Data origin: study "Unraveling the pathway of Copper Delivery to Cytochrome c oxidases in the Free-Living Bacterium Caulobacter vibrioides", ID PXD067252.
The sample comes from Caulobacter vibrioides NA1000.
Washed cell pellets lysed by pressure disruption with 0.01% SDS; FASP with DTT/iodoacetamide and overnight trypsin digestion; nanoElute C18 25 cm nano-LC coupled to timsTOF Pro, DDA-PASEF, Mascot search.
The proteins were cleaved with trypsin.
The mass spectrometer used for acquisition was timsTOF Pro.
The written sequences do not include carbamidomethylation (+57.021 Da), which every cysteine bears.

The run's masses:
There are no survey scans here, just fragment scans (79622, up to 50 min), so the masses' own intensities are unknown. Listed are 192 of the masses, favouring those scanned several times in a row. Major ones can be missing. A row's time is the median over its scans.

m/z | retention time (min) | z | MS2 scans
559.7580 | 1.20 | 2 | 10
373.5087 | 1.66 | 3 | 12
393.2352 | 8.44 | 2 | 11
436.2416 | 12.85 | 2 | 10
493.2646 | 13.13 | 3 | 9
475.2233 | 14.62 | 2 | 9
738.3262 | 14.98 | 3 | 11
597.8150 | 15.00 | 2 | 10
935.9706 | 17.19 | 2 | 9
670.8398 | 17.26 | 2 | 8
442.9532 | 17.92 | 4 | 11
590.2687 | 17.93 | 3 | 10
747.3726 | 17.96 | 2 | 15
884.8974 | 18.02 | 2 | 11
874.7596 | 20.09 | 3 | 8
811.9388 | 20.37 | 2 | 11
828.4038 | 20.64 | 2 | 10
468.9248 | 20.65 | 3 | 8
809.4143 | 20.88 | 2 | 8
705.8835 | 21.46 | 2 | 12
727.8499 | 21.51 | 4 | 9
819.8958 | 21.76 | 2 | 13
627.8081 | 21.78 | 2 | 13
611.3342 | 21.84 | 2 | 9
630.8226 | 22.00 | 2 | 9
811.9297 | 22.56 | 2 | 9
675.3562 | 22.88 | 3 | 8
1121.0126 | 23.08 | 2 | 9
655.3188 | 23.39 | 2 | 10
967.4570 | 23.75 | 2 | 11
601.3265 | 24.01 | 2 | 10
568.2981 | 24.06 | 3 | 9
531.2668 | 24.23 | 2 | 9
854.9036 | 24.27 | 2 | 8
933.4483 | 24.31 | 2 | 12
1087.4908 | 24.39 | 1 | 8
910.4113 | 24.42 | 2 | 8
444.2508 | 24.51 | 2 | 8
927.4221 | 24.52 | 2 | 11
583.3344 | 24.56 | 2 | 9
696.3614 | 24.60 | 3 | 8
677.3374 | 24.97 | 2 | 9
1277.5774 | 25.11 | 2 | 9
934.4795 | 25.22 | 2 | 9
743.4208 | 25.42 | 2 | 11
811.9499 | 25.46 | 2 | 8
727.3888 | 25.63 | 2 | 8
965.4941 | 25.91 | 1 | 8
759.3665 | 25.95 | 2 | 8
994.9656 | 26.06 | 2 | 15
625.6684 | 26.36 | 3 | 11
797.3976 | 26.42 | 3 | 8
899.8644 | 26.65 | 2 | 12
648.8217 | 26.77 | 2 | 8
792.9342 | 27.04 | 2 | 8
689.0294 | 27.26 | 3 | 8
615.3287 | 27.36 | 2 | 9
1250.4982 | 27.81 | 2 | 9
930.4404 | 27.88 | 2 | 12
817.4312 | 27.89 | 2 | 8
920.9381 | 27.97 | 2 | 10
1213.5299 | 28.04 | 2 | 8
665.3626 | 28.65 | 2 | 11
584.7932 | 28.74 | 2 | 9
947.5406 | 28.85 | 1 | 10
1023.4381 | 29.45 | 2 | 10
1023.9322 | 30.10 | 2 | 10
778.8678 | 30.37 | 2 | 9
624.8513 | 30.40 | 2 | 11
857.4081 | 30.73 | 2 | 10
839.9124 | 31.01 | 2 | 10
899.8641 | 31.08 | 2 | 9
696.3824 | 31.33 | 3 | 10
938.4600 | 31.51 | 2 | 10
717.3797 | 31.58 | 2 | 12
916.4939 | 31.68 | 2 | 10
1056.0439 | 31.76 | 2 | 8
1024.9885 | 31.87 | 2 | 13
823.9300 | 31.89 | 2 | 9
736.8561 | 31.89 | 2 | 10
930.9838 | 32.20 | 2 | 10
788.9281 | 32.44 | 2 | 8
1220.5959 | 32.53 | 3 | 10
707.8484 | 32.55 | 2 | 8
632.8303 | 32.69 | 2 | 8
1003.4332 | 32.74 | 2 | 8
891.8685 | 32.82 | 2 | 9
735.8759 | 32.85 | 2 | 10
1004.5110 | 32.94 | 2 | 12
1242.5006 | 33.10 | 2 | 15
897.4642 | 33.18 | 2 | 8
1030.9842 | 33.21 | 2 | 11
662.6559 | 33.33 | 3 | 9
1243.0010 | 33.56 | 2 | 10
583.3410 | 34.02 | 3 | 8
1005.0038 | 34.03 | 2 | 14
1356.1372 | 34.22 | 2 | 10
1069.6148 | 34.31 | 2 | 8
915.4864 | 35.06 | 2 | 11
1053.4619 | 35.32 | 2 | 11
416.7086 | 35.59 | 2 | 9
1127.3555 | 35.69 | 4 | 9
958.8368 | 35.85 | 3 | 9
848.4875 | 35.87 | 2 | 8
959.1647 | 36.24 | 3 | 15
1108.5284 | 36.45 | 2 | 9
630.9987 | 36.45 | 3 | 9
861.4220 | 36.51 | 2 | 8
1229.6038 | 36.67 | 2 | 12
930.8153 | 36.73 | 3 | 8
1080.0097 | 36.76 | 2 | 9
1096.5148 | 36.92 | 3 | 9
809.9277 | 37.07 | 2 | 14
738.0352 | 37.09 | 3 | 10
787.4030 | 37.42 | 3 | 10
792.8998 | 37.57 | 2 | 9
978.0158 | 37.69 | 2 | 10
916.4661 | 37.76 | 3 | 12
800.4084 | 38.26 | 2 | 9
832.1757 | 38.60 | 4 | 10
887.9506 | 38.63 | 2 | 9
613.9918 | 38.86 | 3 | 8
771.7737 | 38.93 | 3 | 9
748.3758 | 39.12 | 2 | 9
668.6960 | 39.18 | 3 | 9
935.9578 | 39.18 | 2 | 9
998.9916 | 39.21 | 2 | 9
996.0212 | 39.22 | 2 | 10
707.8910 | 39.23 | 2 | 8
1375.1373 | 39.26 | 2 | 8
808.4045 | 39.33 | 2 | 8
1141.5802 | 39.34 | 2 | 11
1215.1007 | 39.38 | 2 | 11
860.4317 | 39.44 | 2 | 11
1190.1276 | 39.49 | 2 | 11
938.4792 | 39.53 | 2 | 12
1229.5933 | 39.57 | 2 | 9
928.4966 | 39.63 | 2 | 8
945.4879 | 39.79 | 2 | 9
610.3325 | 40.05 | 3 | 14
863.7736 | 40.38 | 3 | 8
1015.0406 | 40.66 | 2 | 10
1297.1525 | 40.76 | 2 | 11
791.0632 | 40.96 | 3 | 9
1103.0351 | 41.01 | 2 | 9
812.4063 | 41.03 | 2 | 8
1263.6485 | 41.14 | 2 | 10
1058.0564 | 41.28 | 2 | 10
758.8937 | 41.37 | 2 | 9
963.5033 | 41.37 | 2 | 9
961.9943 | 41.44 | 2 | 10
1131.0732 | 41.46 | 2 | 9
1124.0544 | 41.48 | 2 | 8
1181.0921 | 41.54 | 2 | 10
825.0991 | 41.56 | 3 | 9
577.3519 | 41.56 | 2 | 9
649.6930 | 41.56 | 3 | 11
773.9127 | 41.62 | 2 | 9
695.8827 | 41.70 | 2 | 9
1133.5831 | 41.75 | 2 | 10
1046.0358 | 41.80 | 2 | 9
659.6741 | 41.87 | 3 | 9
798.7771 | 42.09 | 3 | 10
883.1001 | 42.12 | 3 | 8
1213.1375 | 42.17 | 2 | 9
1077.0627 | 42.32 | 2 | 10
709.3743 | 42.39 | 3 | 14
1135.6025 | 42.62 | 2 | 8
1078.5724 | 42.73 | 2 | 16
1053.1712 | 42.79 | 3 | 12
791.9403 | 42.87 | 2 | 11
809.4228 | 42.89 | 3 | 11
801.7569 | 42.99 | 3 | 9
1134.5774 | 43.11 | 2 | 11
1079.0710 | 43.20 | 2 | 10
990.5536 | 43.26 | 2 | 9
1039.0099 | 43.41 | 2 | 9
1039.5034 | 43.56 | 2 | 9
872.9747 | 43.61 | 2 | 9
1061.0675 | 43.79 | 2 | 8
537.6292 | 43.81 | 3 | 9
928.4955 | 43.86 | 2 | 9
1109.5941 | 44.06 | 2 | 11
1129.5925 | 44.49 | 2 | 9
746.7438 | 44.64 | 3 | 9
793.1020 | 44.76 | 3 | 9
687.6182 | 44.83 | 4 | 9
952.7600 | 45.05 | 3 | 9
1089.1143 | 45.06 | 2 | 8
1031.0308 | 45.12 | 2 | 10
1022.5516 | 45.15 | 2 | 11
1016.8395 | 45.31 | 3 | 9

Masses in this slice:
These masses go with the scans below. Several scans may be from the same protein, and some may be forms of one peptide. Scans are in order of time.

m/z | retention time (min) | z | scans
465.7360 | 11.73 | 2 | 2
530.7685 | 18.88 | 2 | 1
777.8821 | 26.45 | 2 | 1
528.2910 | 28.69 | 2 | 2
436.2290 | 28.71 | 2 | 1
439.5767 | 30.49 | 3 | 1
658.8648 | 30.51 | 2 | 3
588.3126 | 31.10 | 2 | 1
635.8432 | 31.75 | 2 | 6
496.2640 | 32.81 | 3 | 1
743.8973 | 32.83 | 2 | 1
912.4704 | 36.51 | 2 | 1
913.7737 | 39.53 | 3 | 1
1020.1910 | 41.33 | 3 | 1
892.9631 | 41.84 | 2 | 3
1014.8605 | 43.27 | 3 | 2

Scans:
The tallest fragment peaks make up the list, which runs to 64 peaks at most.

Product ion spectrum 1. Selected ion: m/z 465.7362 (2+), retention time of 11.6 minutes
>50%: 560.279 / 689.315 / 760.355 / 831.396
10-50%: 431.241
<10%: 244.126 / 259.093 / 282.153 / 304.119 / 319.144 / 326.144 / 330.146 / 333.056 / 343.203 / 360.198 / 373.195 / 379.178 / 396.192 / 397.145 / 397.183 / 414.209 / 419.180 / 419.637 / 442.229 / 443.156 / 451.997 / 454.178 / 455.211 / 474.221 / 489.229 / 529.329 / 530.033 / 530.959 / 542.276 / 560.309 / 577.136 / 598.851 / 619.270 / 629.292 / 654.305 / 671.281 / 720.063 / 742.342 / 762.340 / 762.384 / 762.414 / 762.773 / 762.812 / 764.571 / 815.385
Proposed peptide: VAAEEAQGR
Probability correct: 99%
Peaks accounted for:
259.093,int EE
360.198,y3
414.209,y4-17
431.241,y4
542.276,y5-18
560.279,y5
689.315,y6
742.342,y7-18
760.355,y7
831.396,y8

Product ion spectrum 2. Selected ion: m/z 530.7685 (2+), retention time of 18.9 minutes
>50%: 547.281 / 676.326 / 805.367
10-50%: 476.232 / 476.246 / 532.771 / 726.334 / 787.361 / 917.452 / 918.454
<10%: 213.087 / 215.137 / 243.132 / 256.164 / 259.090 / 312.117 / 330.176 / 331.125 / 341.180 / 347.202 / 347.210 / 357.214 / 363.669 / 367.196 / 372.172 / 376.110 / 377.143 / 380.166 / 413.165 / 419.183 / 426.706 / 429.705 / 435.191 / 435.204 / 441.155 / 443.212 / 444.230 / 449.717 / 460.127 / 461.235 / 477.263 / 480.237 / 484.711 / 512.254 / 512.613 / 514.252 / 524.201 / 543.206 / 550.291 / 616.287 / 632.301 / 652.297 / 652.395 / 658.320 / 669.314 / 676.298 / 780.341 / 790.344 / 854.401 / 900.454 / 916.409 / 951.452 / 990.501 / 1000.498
Proposed peptide: AALEEAETAR
Probability correct: 99%
Peaks accounted for:
215.137,int LE-28
243.132,int LE
256.164,b3
259.090,int EE
330.176,y3-17
347.202,y3
367.196,b4-18
443.212,int ALEE
476.246,y4
514.252,b5
547.281,y5
658.320,y6-18
676.326,y6
787.361,y7-18
805.367,y7
900.454,y8-18
918.454,y8

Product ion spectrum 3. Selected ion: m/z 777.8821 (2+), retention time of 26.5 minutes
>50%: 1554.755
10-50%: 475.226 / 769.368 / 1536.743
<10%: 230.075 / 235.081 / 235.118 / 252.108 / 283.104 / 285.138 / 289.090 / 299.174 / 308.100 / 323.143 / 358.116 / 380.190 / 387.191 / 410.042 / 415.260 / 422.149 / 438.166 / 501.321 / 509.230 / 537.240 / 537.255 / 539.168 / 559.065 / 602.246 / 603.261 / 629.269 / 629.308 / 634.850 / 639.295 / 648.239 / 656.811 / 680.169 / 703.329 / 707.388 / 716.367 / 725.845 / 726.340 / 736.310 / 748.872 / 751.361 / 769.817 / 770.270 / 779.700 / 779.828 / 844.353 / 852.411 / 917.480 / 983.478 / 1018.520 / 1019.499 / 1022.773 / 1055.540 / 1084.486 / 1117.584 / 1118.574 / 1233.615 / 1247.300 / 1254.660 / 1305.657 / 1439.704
Proposed peptide: NHADVTLTIDNADR
Probability correct: 99%
Peaks accounted for:
235.081,b2-17
252.108,b2
323.143,b3
438.166,b4
475.226,y4
537.240,b5
703.329,y6
751.361,b7
769.368,prec-17^2
852.411,b8
917.480,y8
1018.520,y9
1117.584,y10

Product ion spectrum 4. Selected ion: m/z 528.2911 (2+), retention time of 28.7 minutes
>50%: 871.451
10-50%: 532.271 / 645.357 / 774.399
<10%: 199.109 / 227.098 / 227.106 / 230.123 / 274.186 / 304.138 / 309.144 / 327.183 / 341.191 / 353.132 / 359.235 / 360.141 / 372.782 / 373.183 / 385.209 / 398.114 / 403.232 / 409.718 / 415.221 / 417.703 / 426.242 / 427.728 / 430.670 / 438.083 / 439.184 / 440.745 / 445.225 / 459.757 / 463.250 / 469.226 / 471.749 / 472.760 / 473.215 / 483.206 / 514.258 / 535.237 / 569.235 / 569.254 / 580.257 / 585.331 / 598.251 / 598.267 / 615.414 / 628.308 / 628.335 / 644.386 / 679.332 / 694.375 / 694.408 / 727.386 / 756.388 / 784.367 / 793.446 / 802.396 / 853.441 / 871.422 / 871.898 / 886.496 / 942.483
Proposed peptide: IAPELEEVR
Probability correct: 99%
Peaks accounted for:
274.186,y2
403.232,y3
469.226,int PELE
471.749,y8^2
514.258,y4-18
532.271,y4
628.335,y5-17
645.357,y5
756.388,y6-18
774.399,y6
853.441,y7-18
871.451,y7
942.483,y8

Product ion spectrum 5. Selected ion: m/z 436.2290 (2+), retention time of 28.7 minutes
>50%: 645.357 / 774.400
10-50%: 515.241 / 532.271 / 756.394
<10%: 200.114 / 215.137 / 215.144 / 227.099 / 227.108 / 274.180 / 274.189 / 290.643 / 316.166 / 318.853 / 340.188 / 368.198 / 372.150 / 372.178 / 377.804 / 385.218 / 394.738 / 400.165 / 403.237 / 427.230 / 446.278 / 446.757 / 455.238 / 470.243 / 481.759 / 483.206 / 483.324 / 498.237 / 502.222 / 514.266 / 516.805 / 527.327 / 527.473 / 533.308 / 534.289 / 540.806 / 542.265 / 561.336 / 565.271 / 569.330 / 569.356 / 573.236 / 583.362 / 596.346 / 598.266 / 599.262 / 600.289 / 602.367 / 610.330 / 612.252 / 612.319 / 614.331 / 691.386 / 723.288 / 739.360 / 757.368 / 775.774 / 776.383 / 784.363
Compared with scan 4, the neutral mass is about 184.12 Da lighter. Shared peaks include that scan's y2, y3, y4, y5 and y6.
Proposed peptide: PELEEVR
Probability correct: 98%
Peaks accounted for:
227.099,b2
274.189,y2
340.188,b3
372.178,int ELE
385.218,y3-18
403.237,y3
427.230,prec-18^2
514.266,y4-18
515.241,y4-17
532.271,y4
598.266,b5
645.357,y5
756.394,y6-18
757.368,y6-17
774.400,y6

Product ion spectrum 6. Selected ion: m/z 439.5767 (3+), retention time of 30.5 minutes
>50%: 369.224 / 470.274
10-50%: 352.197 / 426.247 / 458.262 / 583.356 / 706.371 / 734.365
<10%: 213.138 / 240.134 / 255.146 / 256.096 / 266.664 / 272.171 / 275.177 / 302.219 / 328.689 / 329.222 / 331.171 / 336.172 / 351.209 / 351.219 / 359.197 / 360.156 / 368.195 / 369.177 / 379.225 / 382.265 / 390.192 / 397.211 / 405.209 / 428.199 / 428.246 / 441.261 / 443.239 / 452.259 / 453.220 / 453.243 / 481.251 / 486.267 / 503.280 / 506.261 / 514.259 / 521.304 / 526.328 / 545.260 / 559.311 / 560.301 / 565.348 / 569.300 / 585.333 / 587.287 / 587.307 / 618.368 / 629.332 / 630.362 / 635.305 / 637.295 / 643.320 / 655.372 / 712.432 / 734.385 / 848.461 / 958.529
Proposed peptide: TEKVEFLTPPR
Probability correct: 99%
Peaks accounted for:
255.146,y2-17
272.171,y2
352.197,y3-17
359.197,b3
369.224,y3
452.259,y4-18
453.243,y4-17
458.262,b4
470.274,y4
559.311,a5
565.348,y5-18
569.300,b5-18
583.356,y5
587.307,b5
734.365,b6
958.529,y8

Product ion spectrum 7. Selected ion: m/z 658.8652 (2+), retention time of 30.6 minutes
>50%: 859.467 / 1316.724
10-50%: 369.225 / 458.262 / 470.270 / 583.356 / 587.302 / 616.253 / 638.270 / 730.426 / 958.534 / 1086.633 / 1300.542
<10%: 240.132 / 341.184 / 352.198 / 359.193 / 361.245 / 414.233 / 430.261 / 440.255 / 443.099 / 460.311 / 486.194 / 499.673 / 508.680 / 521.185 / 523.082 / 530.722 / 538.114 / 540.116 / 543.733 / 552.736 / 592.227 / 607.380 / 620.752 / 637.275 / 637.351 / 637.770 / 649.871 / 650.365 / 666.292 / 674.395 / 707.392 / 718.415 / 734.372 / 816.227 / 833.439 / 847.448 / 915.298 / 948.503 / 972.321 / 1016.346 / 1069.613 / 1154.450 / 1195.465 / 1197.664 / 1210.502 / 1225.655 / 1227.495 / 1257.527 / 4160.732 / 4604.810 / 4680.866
Same neutral mass as scan 6, in a different charge state and at about the same time. Shared peaks include that scan's b3, b4, b5, b6, y3, y4, y5 and y8.
Proposed peptide: TEKVEFLTPPR
Probability correct: 99%
Peaks accounted for:
341.184,b3-18
352.198,y3-17
359.193,b3
369.225,y3
440.255,b4-18
458.262,b4
470.270,y4
583.356,y5
587.302,b5
730.426,y6
734.372,b6
847.448,b7
859.467,y7
948.503,b8
958.534,y8
1069.613,y9-17
1086.633,y9
1197.664,y10-18
1316.724,prec

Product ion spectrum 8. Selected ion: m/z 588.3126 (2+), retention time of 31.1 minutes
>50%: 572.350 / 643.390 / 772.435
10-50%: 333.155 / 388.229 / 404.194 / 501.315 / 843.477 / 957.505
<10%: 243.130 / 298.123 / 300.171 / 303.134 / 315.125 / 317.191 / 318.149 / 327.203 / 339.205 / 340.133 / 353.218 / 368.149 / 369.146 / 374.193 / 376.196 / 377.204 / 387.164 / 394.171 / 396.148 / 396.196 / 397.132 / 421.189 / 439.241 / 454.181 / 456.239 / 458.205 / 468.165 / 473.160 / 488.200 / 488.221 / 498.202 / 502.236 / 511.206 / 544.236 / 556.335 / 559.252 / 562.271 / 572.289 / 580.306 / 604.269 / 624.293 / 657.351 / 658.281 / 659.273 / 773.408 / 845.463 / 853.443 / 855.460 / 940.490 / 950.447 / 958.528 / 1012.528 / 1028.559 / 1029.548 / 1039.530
Proposed peptide: FANAEAALAAAR
Probability correct: 99%
Peaks accounted for:
300.171,y3-17
317.191,y3
327.203,int AALA
333.155,b3
376.196,a4
387.164,b4-17
388.229,y4
404.194,b4
501.315,y5
572.350,y6
604.269,b6
643.390,y7
658.281,b7-17
772.435,y8
843.477,y9
940.490,y10-17
957.505,y10
1028.559,y11

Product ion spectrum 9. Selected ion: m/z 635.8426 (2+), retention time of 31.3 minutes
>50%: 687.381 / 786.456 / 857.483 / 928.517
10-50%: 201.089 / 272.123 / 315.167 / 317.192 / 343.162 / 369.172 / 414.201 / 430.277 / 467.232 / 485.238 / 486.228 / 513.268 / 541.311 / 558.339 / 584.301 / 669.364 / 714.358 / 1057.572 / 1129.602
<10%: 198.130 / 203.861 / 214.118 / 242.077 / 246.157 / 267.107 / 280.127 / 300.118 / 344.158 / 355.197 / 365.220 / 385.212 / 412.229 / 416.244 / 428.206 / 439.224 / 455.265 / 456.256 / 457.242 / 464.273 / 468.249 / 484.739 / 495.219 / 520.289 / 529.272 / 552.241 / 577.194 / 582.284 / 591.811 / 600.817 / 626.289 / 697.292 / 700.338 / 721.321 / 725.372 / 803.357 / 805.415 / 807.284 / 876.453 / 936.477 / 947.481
Proposed peptide: AAAEAAVEQLAAR
Probability correct: 99%
Peaks accounted for:
201.089,int AE
214.118,b3
246.157,y2
272.123,int AAE
315.167,a4
317.192,y3
343.162,b4
385.212,y7-17^2
414.201,b5
430.277,y4
456.256,y9-17^2
457.242,a6
467.232,b6-18
485.238,b6
520.289,y10-18^2
541.311,y5-17
558.339,y5
584.301,b7
591.811,y12-17^2
669.364,y6-18
687.381,y6
786.456,y7
857.483,y8
928.517,y9
936.477,b10-18
1057.572,y10

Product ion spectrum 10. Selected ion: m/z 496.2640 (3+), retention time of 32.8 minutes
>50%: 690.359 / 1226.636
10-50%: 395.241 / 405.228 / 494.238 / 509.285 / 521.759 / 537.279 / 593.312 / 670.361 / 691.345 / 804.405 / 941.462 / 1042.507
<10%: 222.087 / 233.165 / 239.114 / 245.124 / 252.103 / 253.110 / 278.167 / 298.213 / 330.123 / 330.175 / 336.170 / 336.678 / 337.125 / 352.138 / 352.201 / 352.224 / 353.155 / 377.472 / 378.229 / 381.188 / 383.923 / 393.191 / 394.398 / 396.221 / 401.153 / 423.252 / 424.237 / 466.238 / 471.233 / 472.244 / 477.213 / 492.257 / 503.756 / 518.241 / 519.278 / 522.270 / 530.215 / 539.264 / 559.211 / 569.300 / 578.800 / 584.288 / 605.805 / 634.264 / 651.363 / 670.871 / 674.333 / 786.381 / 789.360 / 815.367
Proposed peptide: FIAITHNPVTMSR
Probability correct: 99%
Peaks accounted for:
233.165,a2
239.114,int TH
245.124,y2-17
298.213,int IAI
336.678,y6-18^2
352.201,int ITH
353.155,int THN
393.191,y3
466.238,int ITHN
471.233,y8^2
477.213,y4-17
494.238,y4
521.759,y9^2
569.300,y10-18^2
593.312,y5
670.361,y12^2
690.359,y6
804.405,y7
941.462,y8
1042.507,y9
1226.636,y11

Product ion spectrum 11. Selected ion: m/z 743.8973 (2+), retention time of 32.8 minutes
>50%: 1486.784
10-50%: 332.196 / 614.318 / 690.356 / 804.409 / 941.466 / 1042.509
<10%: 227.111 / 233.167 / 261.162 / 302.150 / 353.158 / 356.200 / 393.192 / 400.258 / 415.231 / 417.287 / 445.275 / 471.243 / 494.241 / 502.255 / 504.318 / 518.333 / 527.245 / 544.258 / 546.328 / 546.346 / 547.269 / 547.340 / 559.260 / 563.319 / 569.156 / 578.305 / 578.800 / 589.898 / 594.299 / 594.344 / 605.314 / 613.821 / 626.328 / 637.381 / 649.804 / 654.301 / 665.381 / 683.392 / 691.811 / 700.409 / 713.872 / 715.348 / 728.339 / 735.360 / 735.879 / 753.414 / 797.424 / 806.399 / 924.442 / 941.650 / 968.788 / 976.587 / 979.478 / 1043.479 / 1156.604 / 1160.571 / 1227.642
Same neutral mass as scan 10, at another charge and at about the same time. The peaks in common include that scan's y3, y4, y6, y7, y8, y8^2 and y9.
Proposed peptide: FIAITHNPVTMSR
Probability correct: 99%
Peaks accounted for:
233.167,a2
261.162,b2
332.196,b3
353.158,int THN
393.192,y3
417.287,a4
445.275,b4
471.243,y8^2
494.241,y4
518.333,a5
546.328,b5
578.305,y10^2
605.314,y11-17^2
613.821,y11^2
665.381,b6-18
683.392,b6
690.356,y6
797.424,b7
804.409,y7
924.442,y8-17
941.466,y8
1042.509,y9
1486.784,prec

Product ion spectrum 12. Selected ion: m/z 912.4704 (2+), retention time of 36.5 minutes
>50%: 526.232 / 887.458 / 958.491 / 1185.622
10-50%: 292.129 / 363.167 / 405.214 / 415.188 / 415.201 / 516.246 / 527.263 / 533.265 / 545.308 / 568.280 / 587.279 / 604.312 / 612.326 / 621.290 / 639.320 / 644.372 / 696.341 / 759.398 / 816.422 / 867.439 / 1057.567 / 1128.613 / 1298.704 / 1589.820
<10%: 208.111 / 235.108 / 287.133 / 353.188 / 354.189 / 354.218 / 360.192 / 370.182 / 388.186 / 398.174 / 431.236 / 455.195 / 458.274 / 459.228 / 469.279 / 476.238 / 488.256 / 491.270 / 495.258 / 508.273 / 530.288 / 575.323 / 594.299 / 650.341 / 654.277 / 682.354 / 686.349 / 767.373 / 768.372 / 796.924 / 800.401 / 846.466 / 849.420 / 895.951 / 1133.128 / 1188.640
Proposed peptide: YAYQLGAVAAGDVSSPVR
Probability correct: 99%
Peaks accounted for:
235.108,b2
292.129,int YQ
354.218,y3-17
363.167,int AYQ
370.182,a3
398.174,b3
405.214,int YQL
458.274,y4
526.232,b4
545.308,y5
639.320,b5
644.372,y6
696.341,b6
759.398,y7
767.373,b7
816.422,y8
849.420,b8-17
887.458,y9
958.491,y10
1057.567,y11
1128.613,y12
1185.622,y13
1298.704,y14
1589.820,y16

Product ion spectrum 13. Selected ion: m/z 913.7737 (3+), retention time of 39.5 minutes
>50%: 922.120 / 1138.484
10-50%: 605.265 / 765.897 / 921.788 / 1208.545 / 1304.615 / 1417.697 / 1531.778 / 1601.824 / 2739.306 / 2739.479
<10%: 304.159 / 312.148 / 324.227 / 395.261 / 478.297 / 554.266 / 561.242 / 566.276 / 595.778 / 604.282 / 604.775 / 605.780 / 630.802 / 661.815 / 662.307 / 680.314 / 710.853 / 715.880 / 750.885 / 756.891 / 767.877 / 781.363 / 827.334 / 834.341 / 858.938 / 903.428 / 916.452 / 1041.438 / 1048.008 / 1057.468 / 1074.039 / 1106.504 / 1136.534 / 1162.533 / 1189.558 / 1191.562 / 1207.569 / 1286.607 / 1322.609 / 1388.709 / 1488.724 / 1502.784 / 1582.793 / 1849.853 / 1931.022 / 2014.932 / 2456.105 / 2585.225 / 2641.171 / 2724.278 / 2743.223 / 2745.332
Proposed peptide: AYAEGDRETLTPLLAPDVM(+15.99)DNFER
Probability correct: 90%
Peaks accounted for:
304.159,y2
324.227,int PLL
561.242,y9-17^2
595.778,b11-17^2
604.282,b11^2
605.265,y10^2
661.815,y11^2
756.891,b14-18^2
765.897,b14^2
827.334,y6
1041.438,y8
1106.504,b10
1136.534,b21-17^2
1138.484,y9
1189.558,b11-18
1207.569,b11
1286.607,b12-18
1304.615,b12
1322.609,y11
1417.697,b13
1601.824,b15
2739.306,prec

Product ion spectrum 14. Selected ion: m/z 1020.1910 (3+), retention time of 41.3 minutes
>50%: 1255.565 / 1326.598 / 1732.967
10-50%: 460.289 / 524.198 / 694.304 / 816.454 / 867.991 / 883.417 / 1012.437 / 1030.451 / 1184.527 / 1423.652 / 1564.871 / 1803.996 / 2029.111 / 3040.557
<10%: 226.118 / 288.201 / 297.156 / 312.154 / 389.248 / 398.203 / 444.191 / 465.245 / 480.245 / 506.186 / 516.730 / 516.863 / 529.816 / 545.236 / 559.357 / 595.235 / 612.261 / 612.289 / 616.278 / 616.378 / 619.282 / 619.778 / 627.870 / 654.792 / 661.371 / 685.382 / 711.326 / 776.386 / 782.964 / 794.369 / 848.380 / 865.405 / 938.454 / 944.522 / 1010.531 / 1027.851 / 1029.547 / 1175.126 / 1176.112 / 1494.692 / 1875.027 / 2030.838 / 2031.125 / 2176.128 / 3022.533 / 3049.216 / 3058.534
Proposed peptide: QPEDAAVTAM(+15.99)PGAAPAPVDPVLQAEGVATLR
Probability correct: 98%
Peaks accounted for:
226.118,b2
288.201,y2
297.156,int PGAA
312.154,int PVD
389.248,y3
460.289,y4
465.245,int PGAAPA
480.245,int PAPVD
524.198,b5-17
559.357,y5
595.235,b6-17
612.261,b6
616.378,y6
694.304,b7-17
711.326,b7
794.369,b8-18
816.454,y8
865.405,b9-18
883.417,b9
944.522,y9
1012.437,b10-18
1030.451,b10
1184.527,b12
1255.565,b13
1326.598,b14
1423.652,b15
1494.692,b16
1564.871,y15
1732.967,y17
1803.996,y18
1875.027,y19
2029.111,y21
2176.128,y22
3058.534,prec

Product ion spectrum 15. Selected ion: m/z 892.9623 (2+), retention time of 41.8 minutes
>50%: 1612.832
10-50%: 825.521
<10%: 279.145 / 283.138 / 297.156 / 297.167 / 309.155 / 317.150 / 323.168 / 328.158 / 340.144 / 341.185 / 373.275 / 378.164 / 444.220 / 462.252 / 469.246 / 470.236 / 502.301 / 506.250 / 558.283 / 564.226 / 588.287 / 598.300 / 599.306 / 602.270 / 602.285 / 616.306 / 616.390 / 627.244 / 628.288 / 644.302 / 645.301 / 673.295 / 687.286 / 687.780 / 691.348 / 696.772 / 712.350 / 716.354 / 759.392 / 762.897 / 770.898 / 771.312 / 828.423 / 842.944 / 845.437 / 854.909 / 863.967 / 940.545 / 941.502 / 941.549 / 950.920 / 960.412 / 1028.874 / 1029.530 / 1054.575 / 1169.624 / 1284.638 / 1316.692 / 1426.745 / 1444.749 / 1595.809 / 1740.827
Proposed peptide: TAPAQFNDDPILEVVR
Probability correct: 90%
Peaks accounted for:
297.156,int PAQ
323.168,b4-18
341.185,b4
469.246,b5
502.301,y4
598.300,b6-18
616.306,b6
673.295,int PAQFND
712.350,b7-18
825.521,y7
940.545,y8
960.412,b9
1169.624,y10
1316.692,y11
1426.745,y12-18
1444.749,y12
1595.809,y14-17
1612.832,y14

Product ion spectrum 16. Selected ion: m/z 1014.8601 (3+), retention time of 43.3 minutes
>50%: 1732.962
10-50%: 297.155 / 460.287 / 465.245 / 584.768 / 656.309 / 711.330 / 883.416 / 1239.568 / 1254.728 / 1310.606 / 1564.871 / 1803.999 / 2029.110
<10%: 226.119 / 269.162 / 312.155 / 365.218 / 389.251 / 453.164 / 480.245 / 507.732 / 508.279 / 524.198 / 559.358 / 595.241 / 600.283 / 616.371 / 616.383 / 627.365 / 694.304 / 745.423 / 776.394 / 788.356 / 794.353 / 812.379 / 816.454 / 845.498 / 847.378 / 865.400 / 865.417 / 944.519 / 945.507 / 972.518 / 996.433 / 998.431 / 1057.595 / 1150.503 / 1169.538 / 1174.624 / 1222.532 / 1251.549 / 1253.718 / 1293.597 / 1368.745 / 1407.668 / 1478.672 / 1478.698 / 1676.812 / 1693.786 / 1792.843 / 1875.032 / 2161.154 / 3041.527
Compared with scan 14, this peptide measures about 15.99 Da lighter. Shared peaks include that scan's y6, y8, y9, y15, y17, y18, y19 and y21. Moved by the same mass: that scan's b13 to 1239.568, b14 to 1310.606, b15 to 1407.668, b16 to 1478.698.
Proposed peptide: QPEDAAVTAMPGAAPAPVDPVLQAEGVATLR
Probability correct: 99%
Peaks accounted for:
226.119,b2
297.155,int PGAA
312.155,int PVD
365.218,int PAPV
389.251,y3
453.164,b4-17
460.287,y4
465.245,int PGAAPA
480.245,int PAPVD
508.279,int PVDPV
524.198,b5-17
559.358,y5
595.241,b6-17
616.383,y6
627.365,y12^2
694.304,b7-17
711.330,b7
745.423,y7
812.379,b8
816.454,y8
865.400,b9-18
883.416,b9
944.519,y9
1057.595,y10
1222.532,b13-17
1239.568,b13
1253.718,y12
1310.606,b14
1368.745,y13
1407.668,b15
1478.698,b16
1564.871,y15
1732.962,y17
1803.999,y18
1875.032,y19
2029.110,y21

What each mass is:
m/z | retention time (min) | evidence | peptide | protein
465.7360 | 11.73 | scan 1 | VAAEEAQGR | smc
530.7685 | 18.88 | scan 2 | AALEEAETAR | smc
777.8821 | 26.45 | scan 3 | NHADVTLTIDNADR | smc
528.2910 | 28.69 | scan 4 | IAPELEEVR | smc
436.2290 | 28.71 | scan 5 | PELEEVR | smc
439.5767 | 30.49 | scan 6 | TEKVEFLTPPR | Tim44-like domain protein (A0A0H3CE89)
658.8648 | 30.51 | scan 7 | TEKVEFLTPPR | Tim44-like domain protein (A0A0H3CE89)
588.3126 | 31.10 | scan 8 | FANAEAALAAAR | smc
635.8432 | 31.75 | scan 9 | AAAEAAVEQLAAR | smc
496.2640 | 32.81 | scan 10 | FIAITHNPVTMSR | smc
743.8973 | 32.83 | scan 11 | FIAITHNPVTMSR | smc
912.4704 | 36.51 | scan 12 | YAYQLGAVAAGDVSSPVR | DUF2332 domain-containing protein (A0A0H3CCU0)
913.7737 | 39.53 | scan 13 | AYAEGDRETLTPLLAPDVM(+15.99)DNFER | Tim44-like domain protein (A0A0H3CE89)
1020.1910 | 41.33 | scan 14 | QPEDAAVTAM(+15.99)PGAAPAPVDPVLQAEGVATLR | Tim44-like domain protein (A0A0H3CE89)
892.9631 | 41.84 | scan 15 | TAPAQFNDDPILEVVR | smc
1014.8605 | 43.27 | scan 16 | QPEDAAVTAMPGAAPAPVDPVLQAEGVATLR | Tim44-like domain protein (A0A0H3CE89)

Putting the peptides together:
- Scans 1, 2, 3, 4, 5, 8, 9, 10, 11 and 15: 9 peptides of Chromosome partition protein Smc (smc, B8GZ28). These scans cover residues 76-105, 345-353, 378-399, 444-465 and 1104-1116 of its 1147 residues.
- Scans 6, 7, 13, 14 and 16: 3 peptides of Tim44-like domain protein (CCNA_03857, A0A0H3CE89). These scans cover residues 34-64, 89-112 and 123-133 of its 200 residues.